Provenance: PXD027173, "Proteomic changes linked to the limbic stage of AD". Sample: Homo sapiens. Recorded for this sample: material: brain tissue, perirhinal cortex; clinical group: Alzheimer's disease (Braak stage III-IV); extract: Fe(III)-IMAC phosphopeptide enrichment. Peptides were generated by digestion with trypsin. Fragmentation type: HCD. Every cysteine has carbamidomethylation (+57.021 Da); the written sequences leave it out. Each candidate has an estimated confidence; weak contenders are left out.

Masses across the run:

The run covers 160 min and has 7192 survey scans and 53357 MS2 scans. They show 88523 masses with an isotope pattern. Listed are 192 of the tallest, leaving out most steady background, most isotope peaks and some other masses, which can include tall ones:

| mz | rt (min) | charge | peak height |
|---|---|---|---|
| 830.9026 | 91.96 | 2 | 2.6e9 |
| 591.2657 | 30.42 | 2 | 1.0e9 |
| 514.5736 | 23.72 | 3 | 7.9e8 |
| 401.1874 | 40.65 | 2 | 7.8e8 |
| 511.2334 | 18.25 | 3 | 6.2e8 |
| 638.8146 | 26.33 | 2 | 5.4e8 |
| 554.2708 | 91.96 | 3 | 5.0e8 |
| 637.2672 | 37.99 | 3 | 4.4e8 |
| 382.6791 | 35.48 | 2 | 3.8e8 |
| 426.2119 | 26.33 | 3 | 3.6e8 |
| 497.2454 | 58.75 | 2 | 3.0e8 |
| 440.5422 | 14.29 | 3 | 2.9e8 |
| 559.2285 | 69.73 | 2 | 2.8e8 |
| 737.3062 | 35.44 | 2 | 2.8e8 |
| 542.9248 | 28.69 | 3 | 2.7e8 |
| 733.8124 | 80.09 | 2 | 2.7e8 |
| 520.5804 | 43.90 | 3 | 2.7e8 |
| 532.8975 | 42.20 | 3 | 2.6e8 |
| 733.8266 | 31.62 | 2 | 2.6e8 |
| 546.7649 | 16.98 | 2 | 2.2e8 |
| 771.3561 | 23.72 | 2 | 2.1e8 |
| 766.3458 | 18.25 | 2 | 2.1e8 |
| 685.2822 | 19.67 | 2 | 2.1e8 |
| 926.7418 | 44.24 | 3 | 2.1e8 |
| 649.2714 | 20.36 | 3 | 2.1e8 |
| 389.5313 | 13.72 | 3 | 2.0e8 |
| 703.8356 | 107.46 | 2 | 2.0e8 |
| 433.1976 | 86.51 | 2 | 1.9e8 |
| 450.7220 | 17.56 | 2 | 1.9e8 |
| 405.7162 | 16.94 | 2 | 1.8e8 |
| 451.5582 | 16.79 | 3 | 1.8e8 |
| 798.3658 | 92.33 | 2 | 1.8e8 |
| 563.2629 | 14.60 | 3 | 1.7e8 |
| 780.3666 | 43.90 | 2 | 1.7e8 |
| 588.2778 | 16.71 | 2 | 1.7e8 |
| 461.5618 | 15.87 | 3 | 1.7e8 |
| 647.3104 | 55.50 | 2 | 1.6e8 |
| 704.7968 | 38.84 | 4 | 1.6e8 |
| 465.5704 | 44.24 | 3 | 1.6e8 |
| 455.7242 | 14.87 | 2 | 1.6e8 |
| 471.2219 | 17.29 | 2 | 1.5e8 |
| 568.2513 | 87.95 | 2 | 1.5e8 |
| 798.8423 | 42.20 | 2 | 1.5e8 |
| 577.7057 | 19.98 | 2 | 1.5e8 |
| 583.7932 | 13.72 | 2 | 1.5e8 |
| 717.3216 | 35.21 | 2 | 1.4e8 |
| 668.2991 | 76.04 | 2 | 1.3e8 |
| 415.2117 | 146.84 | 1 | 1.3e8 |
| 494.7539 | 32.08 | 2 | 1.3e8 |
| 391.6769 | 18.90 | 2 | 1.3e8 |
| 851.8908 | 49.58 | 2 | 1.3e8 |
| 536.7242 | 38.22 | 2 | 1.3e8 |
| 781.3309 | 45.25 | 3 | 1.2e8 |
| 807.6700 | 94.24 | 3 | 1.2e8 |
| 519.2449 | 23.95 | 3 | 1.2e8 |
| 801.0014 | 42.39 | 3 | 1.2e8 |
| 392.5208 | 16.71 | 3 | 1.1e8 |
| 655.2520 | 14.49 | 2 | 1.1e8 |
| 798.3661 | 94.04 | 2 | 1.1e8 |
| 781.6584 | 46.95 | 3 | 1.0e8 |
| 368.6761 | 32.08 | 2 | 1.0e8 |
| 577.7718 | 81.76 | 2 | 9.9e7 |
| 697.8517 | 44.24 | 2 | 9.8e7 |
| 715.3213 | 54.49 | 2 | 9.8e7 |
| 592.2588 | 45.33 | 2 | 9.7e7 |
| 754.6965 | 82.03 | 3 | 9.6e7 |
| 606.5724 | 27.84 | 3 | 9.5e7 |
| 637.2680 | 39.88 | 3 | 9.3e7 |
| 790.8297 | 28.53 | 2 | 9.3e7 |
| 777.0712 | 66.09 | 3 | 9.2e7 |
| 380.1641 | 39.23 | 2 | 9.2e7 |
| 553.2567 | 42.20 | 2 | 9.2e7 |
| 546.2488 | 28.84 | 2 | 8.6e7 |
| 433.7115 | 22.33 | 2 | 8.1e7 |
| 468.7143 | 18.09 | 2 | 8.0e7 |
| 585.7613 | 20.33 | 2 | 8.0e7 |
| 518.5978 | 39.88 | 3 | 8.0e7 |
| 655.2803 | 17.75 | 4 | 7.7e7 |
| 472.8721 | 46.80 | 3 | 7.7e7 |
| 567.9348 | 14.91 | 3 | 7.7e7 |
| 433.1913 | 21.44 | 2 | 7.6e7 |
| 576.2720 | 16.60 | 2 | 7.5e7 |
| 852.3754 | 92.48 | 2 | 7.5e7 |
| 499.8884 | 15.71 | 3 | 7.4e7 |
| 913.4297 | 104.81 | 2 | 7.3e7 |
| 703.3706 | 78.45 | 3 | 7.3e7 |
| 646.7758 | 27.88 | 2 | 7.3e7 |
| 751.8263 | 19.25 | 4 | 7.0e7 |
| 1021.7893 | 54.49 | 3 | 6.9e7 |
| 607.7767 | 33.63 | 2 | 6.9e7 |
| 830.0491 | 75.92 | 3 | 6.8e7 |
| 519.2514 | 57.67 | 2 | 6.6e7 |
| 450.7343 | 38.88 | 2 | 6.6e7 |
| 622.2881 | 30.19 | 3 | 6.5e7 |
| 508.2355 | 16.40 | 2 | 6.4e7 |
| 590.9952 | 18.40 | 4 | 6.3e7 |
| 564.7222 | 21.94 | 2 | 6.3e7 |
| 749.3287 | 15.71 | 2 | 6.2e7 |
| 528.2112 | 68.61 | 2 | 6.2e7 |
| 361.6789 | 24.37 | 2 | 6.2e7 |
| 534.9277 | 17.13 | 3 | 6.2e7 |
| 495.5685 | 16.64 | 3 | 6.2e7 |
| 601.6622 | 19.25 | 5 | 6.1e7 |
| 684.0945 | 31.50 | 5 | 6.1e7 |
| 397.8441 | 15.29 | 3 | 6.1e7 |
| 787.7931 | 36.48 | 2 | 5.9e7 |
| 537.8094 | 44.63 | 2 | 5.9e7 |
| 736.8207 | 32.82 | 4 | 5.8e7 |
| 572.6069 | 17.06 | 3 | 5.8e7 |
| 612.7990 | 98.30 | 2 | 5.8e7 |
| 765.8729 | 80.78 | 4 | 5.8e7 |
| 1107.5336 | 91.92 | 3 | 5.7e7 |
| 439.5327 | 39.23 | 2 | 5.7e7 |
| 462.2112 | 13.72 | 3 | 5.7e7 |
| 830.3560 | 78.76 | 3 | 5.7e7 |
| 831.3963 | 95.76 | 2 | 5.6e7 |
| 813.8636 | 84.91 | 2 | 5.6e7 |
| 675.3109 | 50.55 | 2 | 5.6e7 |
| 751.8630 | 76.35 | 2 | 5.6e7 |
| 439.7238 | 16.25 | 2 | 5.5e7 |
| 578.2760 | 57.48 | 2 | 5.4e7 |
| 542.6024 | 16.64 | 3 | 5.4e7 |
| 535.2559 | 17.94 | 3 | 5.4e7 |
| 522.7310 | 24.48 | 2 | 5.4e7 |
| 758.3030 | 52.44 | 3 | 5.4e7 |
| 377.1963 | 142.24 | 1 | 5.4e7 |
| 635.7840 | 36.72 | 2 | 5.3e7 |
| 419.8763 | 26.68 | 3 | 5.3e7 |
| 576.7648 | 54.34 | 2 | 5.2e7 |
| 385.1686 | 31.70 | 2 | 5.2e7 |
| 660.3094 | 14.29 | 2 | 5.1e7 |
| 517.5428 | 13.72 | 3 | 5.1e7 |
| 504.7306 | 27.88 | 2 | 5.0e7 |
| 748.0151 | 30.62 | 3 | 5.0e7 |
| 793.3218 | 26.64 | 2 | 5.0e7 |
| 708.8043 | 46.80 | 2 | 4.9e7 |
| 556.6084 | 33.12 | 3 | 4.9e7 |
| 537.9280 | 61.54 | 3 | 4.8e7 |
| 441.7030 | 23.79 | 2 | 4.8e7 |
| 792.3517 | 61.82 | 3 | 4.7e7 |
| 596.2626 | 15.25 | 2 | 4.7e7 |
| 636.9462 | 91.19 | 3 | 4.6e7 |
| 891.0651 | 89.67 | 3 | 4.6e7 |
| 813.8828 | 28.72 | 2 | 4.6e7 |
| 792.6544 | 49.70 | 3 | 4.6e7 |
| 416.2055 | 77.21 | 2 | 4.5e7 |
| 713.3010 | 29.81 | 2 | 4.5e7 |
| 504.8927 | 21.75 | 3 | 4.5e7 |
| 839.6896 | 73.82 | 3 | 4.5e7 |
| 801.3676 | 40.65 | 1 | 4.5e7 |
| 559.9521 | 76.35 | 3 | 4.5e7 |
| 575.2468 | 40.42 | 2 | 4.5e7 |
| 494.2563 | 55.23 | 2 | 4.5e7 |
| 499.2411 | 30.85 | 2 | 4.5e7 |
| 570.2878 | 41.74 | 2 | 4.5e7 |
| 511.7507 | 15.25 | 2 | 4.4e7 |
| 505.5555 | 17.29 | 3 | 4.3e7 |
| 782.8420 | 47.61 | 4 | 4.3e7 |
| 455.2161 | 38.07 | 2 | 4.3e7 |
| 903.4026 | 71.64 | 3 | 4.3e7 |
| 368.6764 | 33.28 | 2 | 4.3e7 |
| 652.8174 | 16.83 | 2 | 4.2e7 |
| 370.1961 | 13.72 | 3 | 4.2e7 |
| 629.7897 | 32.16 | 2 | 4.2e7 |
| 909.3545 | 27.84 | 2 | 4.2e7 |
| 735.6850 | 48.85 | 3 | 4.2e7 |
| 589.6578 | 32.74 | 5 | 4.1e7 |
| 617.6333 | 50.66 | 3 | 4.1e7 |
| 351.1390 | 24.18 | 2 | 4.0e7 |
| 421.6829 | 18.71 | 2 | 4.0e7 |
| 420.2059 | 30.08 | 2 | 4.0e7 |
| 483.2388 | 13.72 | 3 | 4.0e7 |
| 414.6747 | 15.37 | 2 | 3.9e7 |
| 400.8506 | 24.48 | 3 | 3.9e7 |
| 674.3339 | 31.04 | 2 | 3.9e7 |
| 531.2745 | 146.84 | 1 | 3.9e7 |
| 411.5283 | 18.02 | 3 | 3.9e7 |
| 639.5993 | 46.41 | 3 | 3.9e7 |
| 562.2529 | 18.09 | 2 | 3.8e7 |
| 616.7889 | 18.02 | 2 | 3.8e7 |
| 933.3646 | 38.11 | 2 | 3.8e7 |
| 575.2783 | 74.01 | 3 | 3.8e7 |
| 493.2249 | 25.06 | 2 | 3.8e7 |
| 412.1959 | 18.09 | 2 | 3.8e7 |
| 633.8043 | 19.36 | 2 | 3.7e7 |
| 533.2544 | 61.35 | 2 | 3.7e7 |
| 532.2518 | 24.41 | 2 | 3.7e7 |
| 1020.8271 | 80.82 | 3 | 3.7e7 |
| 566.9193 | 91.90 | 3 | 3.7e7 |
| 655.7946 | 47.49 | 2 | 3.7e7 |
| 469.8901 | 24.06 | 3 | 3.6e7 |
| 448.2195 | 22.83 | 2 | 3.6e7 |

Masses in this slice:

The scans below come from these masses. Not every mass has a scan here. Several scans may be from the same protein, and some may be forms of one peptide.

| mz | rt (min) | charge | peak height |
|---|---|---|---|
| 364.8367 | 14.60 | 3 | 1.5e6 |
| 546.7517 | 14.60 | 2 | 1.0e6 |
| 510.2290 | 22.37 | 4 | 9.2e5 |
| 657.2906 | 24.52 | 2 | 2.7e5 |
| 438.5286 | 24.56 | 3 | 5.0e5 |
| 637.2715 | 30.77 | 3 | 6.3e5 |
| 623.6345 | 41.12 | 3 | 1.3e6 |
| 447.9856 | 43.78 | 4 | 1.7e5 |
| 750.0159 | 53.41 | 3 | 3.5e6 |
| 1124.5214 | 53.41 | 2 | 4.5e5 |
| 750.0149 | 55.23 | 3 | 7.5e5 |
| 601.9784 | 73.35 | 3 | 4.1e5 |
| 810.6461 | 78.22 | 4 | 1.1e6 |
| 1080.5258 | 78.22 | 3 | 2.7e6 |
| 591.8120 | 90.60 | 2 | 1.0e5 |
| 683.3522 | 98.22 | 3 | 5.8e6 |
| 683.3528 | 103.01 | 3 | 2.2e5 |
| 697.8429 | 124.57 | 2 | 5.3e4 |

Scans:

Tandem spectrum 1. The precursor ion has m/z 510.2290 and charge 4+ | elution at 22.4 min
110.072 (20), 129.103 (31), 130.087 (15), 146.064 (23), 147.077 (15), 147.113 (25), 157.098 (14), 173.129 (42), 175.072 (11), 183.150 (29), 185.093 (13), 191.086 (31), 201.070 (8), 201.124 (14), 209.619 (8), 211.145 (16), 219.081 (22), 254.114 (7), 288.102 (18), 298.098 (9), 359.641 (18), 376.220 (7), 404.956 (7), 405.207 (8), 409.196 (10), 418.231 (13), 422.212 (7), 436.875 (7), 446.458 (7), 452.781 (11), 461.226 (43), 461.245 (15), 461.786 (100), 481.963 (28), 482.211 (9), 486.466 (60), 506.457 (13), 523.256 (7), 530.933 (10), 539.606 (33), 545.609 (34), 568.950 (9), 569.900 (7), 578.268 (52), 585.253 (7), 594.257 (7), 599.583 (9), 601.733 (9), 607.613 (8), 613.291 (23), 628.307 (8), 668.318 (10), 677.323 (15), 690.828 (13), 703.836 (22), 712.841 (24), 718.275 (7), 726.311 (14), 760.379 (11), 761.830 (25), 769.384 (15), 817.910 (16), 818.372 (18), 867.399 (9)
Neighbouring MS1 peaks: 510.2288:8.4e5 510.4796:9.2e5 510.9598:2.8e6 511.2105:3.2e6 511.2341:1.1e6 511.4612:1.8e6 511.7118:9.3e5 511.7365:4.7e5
Peak annotations: 147.113 y1 +K; 726.311 y12++; 761.830 y13++ +A; 818.372 y14++ +L; 578.268 y15+++ +P; 219.081 b2 +MS; 129.103 y1-H2O; 130.087 y1-NH3; 677.323 y12-H3PO4++; 712.841 y13-H3PO4++; 769.384 y14-H3PO4++; 817.910 y15-H3PO4++; 201.070 b2-H2O; 288.102 b3-H2O; 191.086 a2; 110.072 imm(H)
Top candidate: MSSPLASSHNSQTS(ph)MHKK
Confidence: 0.35
Competing matches: MSSPLASSHNS(ph)QTSMHKK, 0.15; MSSPLASS(ph)HNSQTSMHKK, 0.15; MSSPLASSHNSQT(ph)SMHKK, 0.15

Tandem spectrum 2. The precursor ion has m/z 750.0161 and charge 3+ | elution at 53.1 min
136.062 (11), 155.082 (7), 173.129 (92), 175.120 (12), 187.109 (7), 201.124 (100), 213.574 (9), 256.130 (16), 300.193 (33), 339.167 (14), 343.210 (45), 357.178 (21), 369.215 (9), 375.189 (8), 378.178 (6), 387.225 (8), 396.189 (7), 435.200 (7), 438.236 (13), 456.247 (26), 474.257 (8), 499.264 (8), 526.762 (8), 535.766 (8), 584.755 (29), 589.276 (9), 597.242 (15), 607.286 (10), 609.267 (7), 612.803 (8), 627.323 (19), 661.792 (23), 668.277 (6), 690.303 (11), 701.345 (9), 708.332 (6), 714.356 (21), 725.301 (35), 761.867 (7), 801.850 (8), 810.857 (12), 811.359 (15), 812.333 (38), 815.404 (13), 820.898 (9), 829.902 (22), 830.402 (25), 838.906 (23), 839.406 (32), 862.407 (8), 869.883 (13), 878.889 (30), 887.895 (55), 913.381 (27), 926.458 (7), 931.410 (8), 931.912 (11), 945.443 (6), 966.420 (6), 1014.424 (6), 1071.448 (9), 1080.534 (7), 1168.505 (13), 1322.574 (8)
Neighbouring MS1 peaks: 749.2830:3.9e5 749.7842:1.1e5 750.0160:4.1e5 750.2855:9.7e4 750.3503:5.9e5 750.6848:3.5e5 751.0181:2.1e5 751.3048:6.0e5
Peak annotations: 175.120 y1 +R; 343.210 y3 +PA; 597.242 y5 +SS(ph); 668.277 y6 +A; 725.301 y7 +G; 812.333 y8 +S; 913.381 y9 +T; 1014.424 y10 +T; 1071.448 y11 +G; 1168.505 y12 +P; 584.755 y12++; 1322.574 y14 +PG; 661.792 y14++; 690.303 y15++ +G; 810.857 y18++ +PGS; 887.895 y20++ +PG; 931.410 y21++ +S; 201.124 b2 +TV; 300.193 b3 +V; 387.225 b4 +S; 474.257 b5 +S; 926.458 b11; 1080.534 b13 +PG; 499.264 y5-H3PO4; 627.323 y7-H3PO4; 714.356 y8-H3PO4; 815.404 y9-H3PO4; 535.766 y12-H3PO4++; 612.803 y14-H3PO4++; 761.867 y18-H3PO4++; 801.850 y18-H2O++; 838.906 y20-H3PO4++; 878.889 y20-H2O++; 966.420 y22-NH3++; 369.215 b4-H2O; 456.247 b5-H2O; 173.129 a2; 155.082 internal PG; 187.109 internal VS; 256.130 internal PGT; 339.167 internal SPGP; 357.178 internal PGTT; 396.189 internal PGPGS; 811.359 y18++ isotope; 839.406 y20-H3PO4++ isotope; 931.912 y21++ isotope
Top candidate: TVVSSPGPGSGPGPGTTSGASS(ph)PAR
Confidence: 0.85
Competing matches: TVVSSPGPGSGPGPGTTSGAS(ph)SPAR, 0.15

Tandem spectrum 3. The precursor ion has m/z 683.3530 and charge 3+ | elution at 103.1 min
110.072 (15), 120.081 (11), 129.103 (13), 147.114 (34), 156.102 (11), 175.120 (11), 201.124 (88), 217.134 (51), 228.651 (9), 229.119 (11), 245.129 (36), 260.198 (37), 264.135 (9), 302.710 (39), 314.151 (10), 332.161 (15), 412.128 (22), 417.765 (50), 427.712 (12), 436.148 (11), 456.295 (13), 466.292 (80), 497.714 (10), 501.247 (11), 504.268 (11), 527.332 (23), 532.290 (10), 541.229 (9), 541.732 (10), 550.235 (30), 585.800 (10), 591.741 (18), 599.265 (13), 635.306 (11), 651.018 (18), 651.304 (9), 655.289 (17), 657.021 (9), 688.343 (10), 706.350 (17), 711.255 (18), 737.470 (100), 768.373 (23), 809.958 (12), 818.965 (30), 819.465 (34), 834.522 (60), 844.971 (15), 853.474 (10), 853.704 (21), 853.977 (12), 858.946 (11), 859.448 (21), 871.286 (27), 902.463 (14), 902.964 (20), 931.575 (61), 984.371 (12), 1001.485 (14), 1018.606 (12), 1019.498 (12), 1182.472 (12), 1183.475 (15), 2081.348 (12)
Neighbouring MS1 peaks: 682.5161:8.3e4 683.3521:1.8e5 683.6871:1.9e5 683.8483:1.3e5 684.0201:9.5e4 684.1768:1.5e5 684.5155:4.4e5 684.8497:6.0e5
Peak annotations: 175.120 y1 +R; 456.295 y4 +PLA; 228.651 y4++; 527.332 y5 +A; 737.470 y7 +PI; 834.522 y8 +P; 417.765 y8++; 931.575 y9 +P; 466.292 y9++; 1018.606 y10 +S; 858.946 y16++; 902.463 y17++ +S; 245.129 b2 +PF; 332.161 b3 +S; 809.958 y16-H3PO4++; 853.474 y17-H3PO4++; 314.151 b3-H2O; 1019.498 b10-H3PO4; 550.235 b10-H2O++; 217.134 a2; 110.072 imm(H); 120.081 imm(F); 853.977 y17-H3PO4++ isotope; 859.448 y16++ isotope; 902.964 y17++ isotope
Top candidate: PFSPPIHS(ph)SSPPPIAPLAR
Confidence: 0.65
Competing matches: PFSPPIHSS(ph)SPPPIAPLAR, 0.15; PFS(ph)PPIHSSSPPPIAPLAR, 0.15

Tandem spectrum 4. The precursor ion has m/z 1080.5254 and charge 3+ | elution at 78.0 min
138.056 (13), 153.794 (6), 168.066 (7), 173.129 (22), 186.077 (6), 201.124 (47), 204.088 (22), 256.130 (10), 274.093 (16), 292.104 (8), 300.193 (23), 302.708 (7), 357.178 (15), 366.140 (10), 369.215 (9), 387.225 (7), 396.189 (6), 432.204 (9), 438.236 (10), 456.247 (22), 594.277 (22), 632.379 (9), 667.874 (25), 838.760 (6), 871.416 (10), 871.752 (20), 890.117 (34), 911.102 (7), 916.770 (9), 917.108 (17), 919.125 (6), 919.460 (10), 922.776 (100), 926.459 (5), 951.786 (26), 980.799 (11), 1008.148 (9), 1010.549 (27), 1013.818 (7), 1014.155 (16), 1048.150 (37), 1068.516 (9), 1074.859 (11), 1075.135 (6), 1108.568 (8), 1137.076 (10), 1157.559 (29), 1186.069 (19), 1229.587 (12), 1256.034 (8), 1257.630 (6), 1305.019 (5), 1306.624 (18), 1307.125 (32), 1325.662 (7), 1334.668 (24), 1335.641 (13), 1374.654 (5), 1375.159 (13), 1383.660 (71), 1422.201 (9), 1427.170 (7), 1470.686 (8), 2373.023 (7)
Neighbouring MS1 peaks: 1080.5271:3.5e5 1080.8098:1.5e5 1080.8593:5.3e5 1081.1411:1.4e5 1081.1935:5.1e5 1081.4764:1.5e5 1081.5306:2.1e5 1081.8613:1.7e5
Against scan 2, the neutral mass is about 991.53 Da heavier. The peaks in common include scan 2's b2, b3, b4 and b11. Moved by the same mass, divided by the ion's charge: that scan's y14++ to 1157.559 (y23++ here), y15++ to 1186.069 (y24++ here), y18++ to 1306.624 (y27++ here), y20++ to 1383.660 (y29++ here), y21++ to 1427.170 (y30++ here).
Peak annotations: 432.204 y3 +PCR; 1010.549 y9; 667.874 y12++ +PAR; 1157.559 y23++; 1186.069 y24++ +G; 1229.587 y25++ +S; 1306.624 y27++ +PG; 1383.660 y29++ +PG; 1427.170 y30++ +S; 1470.686 y31++ +S; 980.799 y31+++; 1013.818 y32+++ +V; 201.124 b2 +TV; 300.193 b3 +V; 387.225 b4 +S; 926.459 b11; 1108.568 y23-H3PO4++; 1137.076 y24-H3PO4++; 1257.630 y27-H3PO4++; 1334.668 y29-H3PO4++; 1374.654 y29-H2O++; 369.215 b4-H2O; 456.247 b5-H2O; 173.129 a2; 1074.859 p-NH3+++; 256.130 internal PGT; 357.178 internal PGTT; 396.189 internal PGPGS; 1014.155 y32+++ isotope; 1307.125 y27++ isotope; 1375.159 y29-H2O++ isotope
Top candidate: TVVSSPGPGSGPGPGTTSGASS(ph)PARPATPLVPCR
Confidence: 0.55
Competing matches: TVVSSPGPGSGPGPGTTSGAS(ph)SPARPATPLVPCR, 0.10; TVVSSPGPGSGPGPGTTS(ph)GASSPARPATPLVPCR, 0.10; TVVSSPGPGSGPGPGTT(ph)SGASSPARPATPLVPCR, 0.05

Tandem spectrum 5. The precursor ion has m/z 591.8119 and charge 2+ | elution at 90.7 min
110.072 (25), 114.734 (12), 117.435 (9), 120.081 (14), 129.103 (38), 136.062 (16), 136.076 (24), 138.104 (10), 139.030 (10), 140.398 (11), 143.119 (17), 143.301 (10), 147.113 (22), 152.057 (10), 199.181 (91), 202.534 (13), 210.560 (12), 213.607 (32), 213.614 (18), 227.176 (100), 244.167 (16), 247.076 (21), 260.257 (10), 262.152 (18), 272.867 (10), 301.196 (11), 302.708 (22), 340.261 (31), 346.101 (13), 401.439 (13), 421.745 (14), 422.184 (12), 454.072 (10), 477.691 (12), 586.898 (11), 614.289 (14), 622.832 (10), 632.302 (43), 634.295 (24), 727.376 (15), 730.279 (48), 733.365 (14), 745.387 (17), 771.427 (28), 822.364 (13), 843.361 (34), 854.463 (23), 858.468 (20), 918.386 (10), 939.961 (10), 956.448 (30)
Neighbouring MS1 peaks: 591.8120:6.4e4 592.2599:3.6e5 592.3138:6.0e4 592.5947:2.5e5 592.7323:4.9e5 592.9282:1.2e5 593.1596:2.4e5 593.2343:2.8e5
Peak annotations: 147.113 y1 +K; 730.279 y7; 843.361 y8 +L; 422.184 y8++; 956.448 y9 +L; 227.176 b2 +LL; 340.261 b3 +L; 129.103 y1-H2O; 632.302 y7-H3PO4; 745.387 y8-H3PO4; 858.468 y9-H3PO4; 199.181 a2
Top candidate: LLLLGTSNS(ph)GK
Confidence: 0.40
Competing matches: LLLLGTS(ph)NSGK, 0.35; LLLLGT(ph)SNSGK, 0.10

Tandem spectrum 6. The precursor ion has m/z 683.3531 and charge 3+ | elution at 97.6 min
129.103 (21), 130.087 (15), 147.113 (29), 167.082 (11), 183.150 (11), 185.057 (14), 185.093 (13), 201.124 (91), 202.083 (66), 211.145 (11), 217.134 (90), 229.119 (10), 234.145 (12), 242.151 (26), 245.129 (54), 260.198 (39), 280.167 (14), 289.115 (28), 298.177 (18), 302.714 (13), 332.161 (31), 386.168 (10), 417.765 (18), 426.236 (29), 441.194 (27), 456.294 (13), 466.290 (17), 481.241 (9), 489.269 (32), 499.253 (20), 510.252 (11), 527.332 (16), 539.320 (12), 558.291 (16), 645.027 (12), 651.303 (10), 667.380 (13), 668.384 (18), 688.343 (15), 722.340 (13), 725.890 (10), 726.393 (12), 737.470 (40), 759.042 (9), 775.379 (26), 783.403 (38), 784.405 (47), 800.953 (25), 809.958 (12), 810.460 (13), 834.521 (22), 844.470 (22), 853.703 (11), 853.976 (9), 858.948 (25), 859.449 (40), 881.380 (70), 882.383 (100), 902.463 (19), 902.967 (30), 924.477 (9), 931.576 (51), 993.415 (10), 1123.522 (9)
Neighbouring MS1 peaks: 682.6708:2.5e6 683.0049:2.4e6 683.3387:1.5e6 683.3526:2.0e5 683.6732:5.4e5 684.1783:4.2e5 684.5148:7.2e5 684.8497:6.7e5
Peak annotations: 456.294 y4; 527.332 y5 +A; 737.470 y7 +PI; 834.521 y8 +P; 417.765 y8++; 931.576 y9 +P; 466.290 y9++; 858.948 y16++; 902.463 y17++ +S; 245.129 b2 +PF; 332.161 b3 +S; 809.958 y16-H3PO4++; 510.252 b10-H3PO4++; 217.134 a2; 810.460 y16-H3PO4++ isotope; 859.449 y16++ isotope; 902.967 y17++ isotope
Top candidate: PFSPPIHS(ph)SSPPPIAPLAR
Confidence: 0.55
Competing matches: PFSPPIHSSS(ph)PPPIAPLAR, 0.15; PFSPPIHSS(ph)SPPPIAPLAR, 0.15

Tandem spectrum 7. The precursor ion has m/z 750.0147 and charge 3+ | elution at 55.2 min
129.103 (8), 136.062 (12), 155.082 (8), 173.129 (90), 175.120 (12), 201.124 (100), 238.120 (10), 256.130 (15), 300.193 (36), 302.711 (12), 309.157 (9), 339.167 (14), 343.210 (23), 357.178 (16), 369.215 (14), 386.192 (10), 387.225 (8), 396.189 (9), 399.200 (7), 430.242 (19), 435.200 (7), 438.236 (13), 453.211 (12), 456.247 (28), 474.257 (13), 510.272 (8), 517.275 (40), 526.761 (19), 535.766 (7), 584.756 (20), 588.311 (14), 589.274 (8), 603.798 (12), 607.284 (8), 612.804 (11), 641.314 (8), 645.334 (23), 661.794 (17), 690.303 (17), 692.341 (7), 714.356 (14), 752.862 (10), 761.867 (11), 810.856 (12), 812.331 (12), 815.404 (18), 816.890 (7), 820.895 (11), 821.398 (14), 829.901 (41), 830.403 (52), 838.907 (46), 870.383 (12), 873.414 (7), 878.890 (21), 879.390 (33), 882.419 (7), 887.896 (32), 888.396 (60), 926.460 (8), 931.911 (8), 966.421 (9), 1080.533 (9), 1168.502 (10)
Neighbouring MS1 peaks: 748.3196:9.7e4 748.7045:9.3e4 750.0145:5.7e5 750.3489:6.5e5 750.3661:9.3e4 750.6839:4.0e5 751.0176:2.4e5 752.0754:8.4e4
The same precursor as scan 2, but 2 min later. A modification may sit on another residue here, which would move the fragments between the two sites. The peaks in common include scan 2's y3, y8, y12, y12++, y14++, y15++, y18++ and y20++.
Peak annotations: 175.120 y1 +R; 343.210 y3 +PA; 430.242 y4 +S; 517.275 y5 +S; 588.311 y6 +A; 645.334 y7 +G; 812.331 y8 +S(ph); 1168.502 y12; 584.756 y12++; 661.794 y14++ +PG; 690.303 y15++ +G; 810.856 y18++ +PGS; 887.896 y20++ +PG; 201.124 b2 +TV; 300.193 b3 +V; 387.225 b4 +S; 474.257 b5 +S; 926.460 b11; 1080.533 b13 +PG; 714.356 y8-H3PO4; 815.404 y9-H3PO4; 535.766 y12-H3PO4++; 612.804 y14-H3PO4++; 641.314 y15-H3PO4++; 761.867 y18-H3PO4++; 838.907 y20-H3PO4++; 878.890 y20-H2O++; 882.419 y21-H3PO4++; 966.421 y22-NH3++; 369.215 b4-H2O; 456.247 b5-H2O; 173.129 a2; 155.082 internal PG; 238.120 internal PGT-H2O; 256.130 internal PGT; 309.157 internal PGPG; 339.167 internal SPGP; 357.178 internal PGTT; 396.189 internal PGPGS; 453.211 internal PGPGSG; 879.390 y20-H2O++ isotope; 888.396 y20++ isotope
Top candidate: TVVSSPGPGSGPGPGTTS(ph)GASSPAR
Confidence: 0.99

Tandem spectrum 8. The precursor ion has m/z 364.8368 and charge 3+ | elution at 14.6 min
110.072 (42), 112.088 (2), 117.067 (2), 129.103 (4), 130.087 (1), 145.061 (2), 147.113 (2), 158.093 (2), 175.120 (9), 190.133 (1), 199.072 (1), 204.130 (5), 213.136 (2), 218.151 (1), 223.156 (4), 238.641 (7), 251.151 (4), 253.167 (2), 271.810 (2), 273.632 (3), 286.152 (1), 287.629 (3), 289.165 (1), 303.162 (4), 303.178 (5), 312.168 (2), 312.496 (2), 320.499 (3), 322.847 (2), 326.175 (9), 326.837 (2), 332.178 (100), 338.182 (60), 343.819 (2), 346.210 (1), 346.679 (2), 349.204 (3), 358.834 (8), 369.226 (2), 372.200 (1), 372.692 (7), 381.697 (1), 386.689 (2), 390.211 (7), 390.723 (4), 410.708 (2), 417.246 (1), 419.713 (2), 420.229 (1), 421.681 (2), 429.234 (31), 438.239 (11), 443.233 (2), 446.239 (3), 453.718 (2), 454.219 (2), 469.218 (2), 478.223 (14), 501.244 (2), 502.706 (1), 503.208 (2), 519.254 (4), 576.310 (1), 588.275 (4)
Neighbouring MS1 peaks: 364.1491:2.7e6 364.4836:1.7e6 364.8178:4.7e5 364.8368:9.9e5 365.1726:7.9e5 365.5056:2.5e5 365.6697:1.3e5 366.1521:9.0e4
Peak annotations: 175.120 y1 +R; 303.178 y2 +Q; 390.211 y3 +S; 519.254 y4 +E; 421.681 y6++ +RS(ph); 478.223 y7++ +L; 251.151 b2 +HL; 204.130 b3++ +R; 287.629 b4++ +S(ph); 158.093 y1-NH3; 286.152 y2-NH3; 372.200 y3-H2O; 501.244 y4-H2O; 588.275 y5-H3PO4; 372.692 y6-H3PO4++; 429.234 y7-H3PO4++; 469.218 y7-H2O++; 238.641 b4-H3PO4++; 303.162 b5-H3PO4++; 346.679 b6-H3PO4++; 410.708 b7-H3PO4++; 223.156 a2; 332.178 p-H3PO4+++; 358.834 p-H2O+++; 110.072 imm(H); 112.088 imm(R-NH3)
Top candidate: HLRS(ph)ESQR
Confidence: 0.99

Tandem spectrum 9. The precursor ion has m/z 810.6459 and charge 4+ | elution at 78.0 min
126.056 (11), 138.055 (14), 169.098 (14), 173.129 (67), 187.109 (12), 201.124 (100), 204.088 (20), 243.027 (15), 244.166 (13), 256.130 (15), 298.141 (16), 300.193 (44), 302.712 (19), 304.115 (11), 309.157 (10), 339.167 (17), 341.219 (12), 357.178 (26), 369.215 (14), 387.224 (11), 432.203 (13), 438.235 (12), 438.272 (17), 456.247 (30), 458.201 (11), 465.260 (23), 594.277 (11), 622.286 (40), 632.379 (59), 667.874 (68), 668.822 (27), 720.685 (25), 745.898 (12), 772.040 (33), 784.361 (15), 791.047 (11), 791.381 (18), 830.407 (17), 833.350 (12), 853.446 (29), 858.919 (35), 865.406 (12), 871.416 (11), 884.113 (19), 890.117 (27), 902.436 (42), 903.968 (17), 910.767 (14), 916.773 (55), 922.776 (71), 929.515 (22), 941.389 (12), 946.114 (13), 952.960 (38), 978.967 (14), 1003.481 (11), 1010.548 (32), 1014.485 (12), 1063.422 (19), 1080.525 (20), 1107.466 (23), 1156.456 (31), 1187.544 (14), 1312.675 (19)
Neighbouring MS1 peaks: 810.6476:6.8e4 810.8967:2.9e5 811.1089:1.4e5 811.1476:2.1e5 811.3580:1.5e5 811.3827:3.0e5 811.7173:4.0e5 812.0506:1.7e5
Against scan 2, the neutral mass is about 991.53 Da heavier. Recurring here: scan 2's b2, b3 and b4.
Peak annotations: 432.203 y3 +PCR; 1010.548 y9; 667.874 y12++ +PAR; 830.407 y15++ +ASS(ph); 858.919 y16++ +G; 902.436 y17++ +S; 952.960 y18++ +T; 1003.481 y19++ +T; 720.685 y21+++ +PG; 772.040 y23+++ +PG; 791.047 y24+++ +G; 871.416 y27+++ +PGS; 922.776 y29+++ +PG; 201.124 b2 +TV; 300.193 b3 +V; 387.224 b4 +S; 745.898 y14-H3PO4++; 853.446 y17-H3PO4++; 903.968 y18-H3PO4++; 369.215 b4-H2O; 456.247 b5-H2O; 173.129 a2; 1080.525 p+++; 169.098 internal PA; 187.109 internal VS; 256.130 internal PGT; 309.157 internal PGPG; 339.167 internal SPGP; 357.178 internal PGTT; 791.381 y24+++ isotope
Top candidate: TVVSSPGPGSGPGPGTTSGASS(ph)PARPATPLVPCR
Confidence: 0.80
Competing matches: TVVSSPGPGSGPGPGTTSGAS(ph)SPARPATPLVPCR, 0.20

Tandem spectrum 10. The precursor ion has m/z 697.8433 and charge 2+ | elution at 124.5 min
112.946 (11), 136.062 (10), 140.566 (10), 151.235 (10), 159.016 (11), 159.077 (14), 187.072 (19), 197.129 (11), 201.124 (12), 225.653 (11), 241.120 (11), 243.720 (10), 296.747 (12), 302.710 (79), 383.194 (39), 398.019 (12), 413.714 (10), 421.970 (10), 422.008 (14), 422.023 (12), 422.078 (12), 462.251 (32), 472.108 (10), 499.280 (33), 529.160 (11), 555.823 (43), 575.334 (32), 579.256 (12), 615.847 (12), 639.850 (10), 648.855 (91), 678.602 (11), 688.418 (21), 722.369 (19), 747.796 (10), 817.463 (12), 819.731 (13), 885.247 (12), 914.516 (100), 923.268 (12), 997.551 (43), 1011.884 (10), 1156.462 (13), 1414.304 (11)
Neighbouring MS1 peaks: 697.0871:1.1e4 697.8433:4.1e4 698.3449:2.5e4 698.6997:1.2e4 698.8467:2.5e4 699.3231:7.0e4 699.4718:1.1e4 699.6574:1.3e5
Peak annotations: 462.251 y4; 575.334 y5 +L; 688.418 y6 +L; 817.463 y7 +E; 914.516 y8 +P; 187.072 b2 +GE; 997.551 y9-H3PO4; 499.280 y9-H3PO4++; 555.823 y10-H3PO4++; 383.194 b4-H3PO4; 722.369 b7-H3PO4; 159.077 a2; 648.855 p-H3PO4++
Top candidate: GEIT(ph)PELLGVMR
Confidence: 0.99

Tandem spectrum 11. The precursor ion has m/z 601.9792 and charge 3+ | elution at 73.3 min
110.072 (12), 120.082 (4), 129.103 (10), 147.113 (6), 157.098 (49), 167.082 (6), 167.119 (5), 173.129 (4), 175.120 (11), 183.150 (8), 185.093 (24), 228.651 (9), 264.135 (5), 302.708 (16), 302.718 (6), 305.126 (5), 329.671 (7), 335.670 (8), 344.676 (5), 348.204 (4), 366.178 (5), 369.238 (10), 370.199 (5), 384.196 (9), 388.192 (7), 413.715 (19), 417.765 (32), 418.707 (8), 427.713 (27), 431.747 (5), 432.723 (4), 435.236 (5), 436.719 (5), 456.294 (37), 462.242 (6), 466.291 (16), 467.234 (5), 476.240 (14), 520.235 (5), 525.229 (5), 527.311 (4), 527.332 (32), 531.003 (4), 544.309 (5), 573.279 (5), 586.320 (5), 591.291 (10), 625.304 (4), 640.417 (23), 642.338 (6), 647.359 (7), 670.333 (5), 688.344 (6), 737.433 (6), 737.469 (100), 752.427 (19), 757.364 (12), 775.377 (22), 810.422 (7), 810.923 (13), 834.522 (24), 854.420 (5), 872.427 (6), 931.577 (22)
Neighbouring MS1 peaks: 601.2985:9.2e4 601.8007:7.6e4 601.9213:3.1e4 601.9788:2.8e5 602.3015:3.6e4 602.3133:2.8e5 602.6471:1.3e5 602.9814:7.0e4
Peak annotations: 175.120 y1 +R; 456.294 y4 +PLA; 228.651 y4++; 527.332 y5 +A; 640.417 y6 +I; 737.469 y7 +P; 369.238 y7++; 834.522 y8 +P; 417.765 y8++; 931.577 y9 +P; 466.291 y9++; 810.422 y15++; 185.093 b2 +SP; 167.082 b2-H2O; 264.135 b3-H2O; 688.344 b7-H3PO4; 344.676 b7-H3PO4++; 775.377 b8-H3PO4; 388.192 b8-H3PO4++; 872.427 b9-H3PO4; 436.719 b9-H3PO4++; 525.229 b10-H2O++; 157.098 a2; 348.204 internal PIH; 110.072 imm(H); 810.923 y15++ isotope
Top candidate: SPPIHS(ph)SSPPPIAPLAR
Confidence: 0.55
Competing matches: SPPIHSS(ph)SPPPIAPLAR, 0.25; SPPIHSSS(ph)PPPIAPLAR, 0.15

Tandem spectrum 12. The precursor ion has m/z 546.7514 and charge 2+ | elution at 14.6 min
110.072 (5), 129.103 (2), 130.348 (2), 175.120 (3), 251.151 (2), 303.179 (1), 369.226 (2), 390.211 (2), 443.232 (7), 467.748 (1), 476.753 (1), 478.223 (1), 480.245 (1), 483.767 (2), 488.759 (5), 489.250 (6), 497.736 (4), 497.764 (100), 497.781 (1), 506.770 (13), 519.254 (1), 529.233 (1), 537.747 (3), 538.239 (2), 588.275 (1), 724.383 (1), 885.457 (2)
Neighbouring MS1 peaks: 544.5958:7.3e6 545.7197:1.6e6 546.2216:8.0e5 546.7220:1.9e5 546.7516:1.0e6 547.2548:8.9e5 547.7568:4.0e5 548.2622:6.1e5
The same neutral mass as scan 8, at another charge and at about the same time. The peaks in common include that scan's b2, y1, y2, y3, y4 and y7++.
Peak annotations: 175.120 y1 +R; 303.179 y2 +Q; 390.211 y3 +S; 519.254 y4 +E; 478.223 y7++ +LRS(ph); 251.151 b2 +HL; 588.275 y5-H3PO4; 497.764 p-H3PO4++; 537.747 p-H2O++; 538.239 p-NH3++; 110.072 imm(H)
Top candidate: HLRS(ph)ESQR
Confidence: 0.99

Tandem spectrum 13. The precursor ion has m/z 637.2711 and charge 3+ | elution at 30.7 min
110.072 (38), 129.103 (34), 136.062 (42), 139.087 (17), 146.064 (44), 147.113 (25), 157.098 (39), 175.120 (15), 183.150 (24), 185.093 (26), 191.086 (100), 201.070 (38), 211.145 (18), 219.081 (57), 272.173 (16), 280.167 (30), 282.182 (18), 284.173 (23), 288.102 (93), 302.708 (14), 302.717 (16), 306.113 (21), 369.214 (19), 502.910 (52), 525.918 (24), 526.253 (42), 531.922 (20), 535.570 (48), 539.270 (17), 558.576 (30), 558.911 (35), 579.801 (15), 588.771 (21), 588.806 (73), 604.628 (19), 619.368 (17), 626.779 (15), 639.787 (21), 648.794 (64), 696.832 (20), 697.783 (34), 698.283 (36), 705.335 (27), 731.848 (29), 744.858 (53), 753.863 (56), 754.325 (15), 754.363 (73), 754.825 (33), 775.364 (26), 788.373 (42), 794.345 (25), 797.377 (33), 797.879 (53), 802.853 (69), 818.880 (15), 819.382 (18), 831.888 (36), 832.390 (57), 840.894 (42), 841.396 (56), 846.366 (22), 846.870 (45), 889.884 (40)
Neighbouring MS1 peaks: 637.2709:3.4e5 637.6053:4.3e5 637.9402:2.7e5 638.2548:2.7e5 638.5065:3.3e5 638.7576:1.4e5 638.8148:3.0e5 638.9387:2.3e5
Peak annotations: 147.113 y1 +K; 284.173 y2 +H; 697.783 y12++; 754.325 y13++ +L; 802.853 y14++ +P; 535.570 y14+++; 846.366 y15++ +S; 889.884 y16++ +S; 219.081 b2 +MS; 306.113 b3 +S; 129.103 y1-H2O; 648.794 y12-H3PO4++; 705.335 y13-H3PO4++; 753.863 y14-H3PO4++; 794.345 y14-NH3++; 797.377 y15-H3PO4++; 840.894 y16-H3PO4++; 201.070 b2-H2O; 288.102 b3-H2O; 191.086 a2; 282.182 internal PLA; 369.214 internal SPLA; 110.072 imm(H); 698.283 y12++ isotope; 754.363 y14-H3PO4++ isotope; 797.879 y15-H3PO4++ isotope; 841.396 y16-H3PO4++ isotope
Top candidate: MSSPLASSHNSQTS(ph)MHK
Confidence: 0.35
Competing matches: MSSPLASSHNS(ph)QTSMHK, 0.20; MSSPLASSHNSQT(ph)SMHK, 0.15; MSSPLAS(ph)SHNSQTSMHK, 0.10

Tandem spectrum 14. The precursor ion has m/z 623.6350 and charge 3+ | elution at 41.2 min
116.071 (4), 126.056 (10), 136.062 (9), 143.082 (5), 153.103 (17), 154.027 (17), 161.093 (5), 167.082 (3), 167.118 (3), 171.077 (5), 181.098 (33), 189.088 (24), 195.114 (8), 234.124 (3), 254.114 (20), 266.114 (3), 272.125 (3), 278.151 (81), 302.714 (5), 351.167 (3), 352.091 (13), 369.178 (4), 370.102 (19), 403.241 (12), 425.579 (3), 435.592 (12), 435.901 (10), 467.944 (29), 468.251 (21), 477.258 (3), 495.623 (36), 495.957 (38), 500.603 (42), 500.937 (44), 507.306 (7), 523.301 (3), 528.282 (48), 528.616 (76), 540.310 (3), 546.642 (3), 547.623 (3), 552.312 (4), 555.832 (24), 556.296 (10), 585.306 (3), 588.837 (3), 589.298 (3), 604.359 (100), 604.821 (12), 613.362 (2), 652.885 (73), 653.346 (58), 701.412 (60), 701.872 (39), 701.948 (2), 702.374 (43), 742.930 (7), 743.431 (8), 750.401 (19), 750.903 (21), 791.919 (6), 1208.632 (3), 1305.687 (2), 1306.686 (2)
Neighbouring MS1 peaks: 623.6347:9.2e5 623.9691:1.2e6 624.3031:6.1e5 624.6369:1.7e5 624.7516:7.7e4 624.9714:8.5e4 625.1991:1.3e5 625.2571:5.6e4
Peak annotations: 556.296 y9++; 1208.632 y10 +P; 604.821 y10++; 1305.687 y11 +P; 653.346 y11++; 701.872 y12++ +P; 750.401 y13++ +P; 500.603 y13+++; 189.088 b2 +ST; 370.102 b3 +T(ph); 507.306 y9-H3PO4++; 555.832 y10-H3PO4++; 604.359 y11-H3PO4++; 652.885 y12-H3PO4++; 701.412 y13-H3PO4++; 791.919 y14-H3PO4++; 171.077 b2-H2O; 272.125 b3-H3PO4; 352.091 b3-H2O; 369.178 b4-H3PO4; 161.093 a2; 167.118 internal PP-CO; 195.114 internal PP; 500.937 y13+++ isotope; 702.374 y12++ isotope; 750.903 y13++ isotope; 1306.686 y11 isotope
Top candidate: STT(ph)PPPPPPRPPS(ph)RPK
Confidence: 0.85

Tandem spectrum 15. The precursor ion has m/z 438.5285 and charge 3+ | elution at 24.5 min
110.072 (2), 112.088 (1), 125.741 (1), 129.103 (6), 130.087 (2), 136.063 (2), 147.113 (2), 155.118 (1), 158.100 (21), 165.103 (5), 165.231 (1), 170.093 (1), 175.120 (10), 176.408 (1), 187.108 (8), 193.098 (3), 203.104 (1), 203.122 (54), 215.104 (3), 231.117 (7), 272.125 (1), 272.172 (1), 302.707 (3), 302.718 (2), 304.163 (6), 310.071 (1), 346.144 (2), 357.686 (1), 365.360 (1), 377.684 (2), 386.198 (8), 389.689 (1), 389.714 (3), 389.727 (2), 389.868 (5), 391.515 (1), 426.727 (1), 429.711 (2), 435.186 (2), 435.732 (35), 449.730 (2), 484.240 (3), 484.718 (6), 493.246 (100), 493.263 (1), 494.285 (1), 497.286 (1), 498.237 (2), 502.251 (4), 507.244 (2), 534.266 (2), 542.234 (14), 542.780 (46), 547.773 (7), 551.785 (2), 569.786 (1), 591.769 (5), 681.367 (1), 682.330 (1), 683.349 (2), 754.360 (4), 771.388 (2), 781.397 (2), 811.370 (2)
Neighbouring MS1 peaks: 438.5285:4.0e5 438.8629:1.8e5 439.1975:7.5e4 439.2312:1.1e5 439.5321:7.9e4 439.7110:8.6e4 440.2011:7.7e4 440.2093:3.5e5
Peak annotations: 175.120 y1 +R; 304.163 y2 +E; 435.186 y7++; 484.718 y8++ +V; 542.234 y9++ +D; 591.769 y10++ +V; 231.117 b2 +MV; 346.144 b3 +D; 357.686 y6-H3PO4++; 771.388 y7-H3PO4; 386.198 y7-H3PO4++; 435.732 y8-H3PO4++; 493.246 y9-H3PO4++; 542.780 y10-H3PO4++; 203.122 a2; 187.108 internal VD-CO; 215.104 internal VD; 272.125 internal DVG; 112.088 imm(R-NH3)
Top candidate: MVDVGGQRS(ph)ER
Confidence: 0.99

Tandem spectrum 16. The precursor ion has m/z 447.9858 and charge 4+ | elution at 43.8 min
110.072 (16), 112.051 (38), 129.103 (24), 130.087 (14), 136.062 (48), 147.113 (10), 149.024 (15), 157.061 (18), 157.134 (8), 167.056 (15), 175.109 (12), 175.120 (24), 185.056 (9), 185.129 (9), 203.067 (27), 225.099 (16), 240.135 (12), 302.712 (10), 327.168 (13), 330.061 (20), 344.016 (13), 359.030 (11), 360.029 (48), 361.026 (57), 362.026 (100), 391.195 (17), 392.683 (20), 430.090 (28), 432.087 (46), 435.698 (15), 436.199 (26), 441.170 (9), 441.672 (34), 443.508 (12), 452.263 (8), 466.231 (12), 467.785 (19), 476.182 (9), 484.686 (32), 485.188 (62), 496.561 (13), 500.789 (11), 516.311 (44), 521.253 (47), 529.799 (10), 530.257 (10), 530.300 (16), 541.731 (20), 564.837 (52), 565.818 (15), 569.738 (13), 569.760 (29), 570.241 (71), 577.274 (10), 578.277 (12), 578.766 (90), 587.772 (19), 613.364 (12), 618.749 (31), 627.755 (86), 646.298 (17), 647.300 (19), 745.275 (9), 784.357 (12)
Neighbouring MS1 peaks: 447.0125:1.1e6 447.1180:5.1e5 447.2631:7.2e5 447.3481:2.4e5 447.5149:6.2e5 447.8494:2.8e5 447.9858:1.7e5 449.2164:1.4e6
Compared with scan 14, the neutral mass is about 79.97 Da lighter. Shifted by that mass, divided by the ion's charge: scan 14's y9++ to 516.311, y10++ to 564.837, y11++ to 613.364.
Peak annotations: 147.113 y1 +K; 467.785 y8++; 516.311 y9++ +P; 564.837 y10++ +P; 613.364 y11++ +P; 129.103 y1-H2O; 130.087 y1-NH3; 466.231 b5-H3PO4
Top candidate: STT(ph)PPPPPPRPPSRPK
Confidence: 0.50
Competing matches: ST(ph)TPPPPPPRPPSRPK, 0.20; S(ph)TTPPPPPPRPPSRPK, 0.15

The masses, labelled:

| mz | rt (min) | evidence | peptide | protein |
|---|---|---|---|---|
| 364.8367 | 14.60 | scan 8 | HLRS(ph)ESQR | GNAZ |
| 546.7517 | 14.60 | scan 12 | HLRS(ph)ESQR | GNAZ |
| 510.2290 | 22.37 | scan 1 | MSSPLASSHNSQTS(ph)MHKK (only a guess) | OGFRL1, if the peptide is right |
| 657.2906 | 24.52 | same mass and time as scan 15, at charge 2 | MVDVGGQRS(ph)ER | GNAZ (or a close relative) |
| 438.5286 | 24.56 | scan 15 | MVDVGGQRS(ph)ER | GNAZ (or a close relative) |
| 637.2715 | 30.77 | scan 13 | MSSPLASSHNSQTS(ph)MHK (site uncertain) | OGFRL1 |
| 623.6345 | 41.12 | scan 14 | STT(ph)PPPPPPRPPS(ph)RPK | SGIP1 |
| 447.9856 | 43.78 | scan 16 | STT(ph)PPPPPPRPPSRPK (site uncertain) | SGIP1 |
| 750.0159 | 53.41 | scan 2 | TVVSSPGPGSGPGPGTTSGASS(ph)PAR (site uncertain) | SGIP1 |
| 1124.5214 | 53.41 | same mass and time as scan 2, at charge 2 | TVVSSPGPGSGPGPGTTSGASS(ph)PAR (site uncertain) | SGIP1 |
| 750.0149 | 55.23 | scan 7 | TVVSSPGPGSGPGPGTTS(ph)GASSPAR | SGIP1 |
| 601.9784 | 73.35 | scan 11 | SPPIHS(ph)SSPPPIAPLAR (site uncertain) | SGIP1 |
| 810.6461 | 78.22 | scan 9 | TVVSSPGPGSGPGPGTTSGASS(ph)PARPATPLVPCR (site uncertain) | SGIP1 |
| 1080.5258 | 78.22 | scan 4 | TVVSSPGPGSGPGPGTTSGASS(ph)PARPATPLVPCR (site uncertain) | SGIP1 |
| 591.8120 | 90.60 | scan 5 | LLLLGTSNS(ph)GK (site uncertain) | GNAZ |
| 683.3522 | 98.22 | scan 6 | PFSPPIHS(ph)SSPPPIAPLAR (site uncertain) | SGIP1 |
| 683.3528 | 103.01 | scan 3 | PFSPPIHS(ph)SSPPPIAPLAR (site uncertain) | SGIP1 |
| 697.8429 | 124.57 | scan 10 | GEIT(ph)PELLGVMR | GNAZ |

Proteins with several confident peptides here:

- Scans 2, 3, 4, 6, 7, 9, 11, 14 and 16: 5 peptides of SH3-containing GRB2-like protein 3-interacting protein 1 (SGIP1, Q9BQI5). These scans cover residues 421-470 and 484-502 of its 828 residues.
- Scans 5, 8, 10, 12 and 15: 4 peptides of Guanine nucleotide-binding protein G(z) subunit alpha (GNAZ, P19086). These scans cover residues 22-29, 36-46, 118-129 and 199-209 of its 355 residues. 1 of the peptides could also come from a close relative.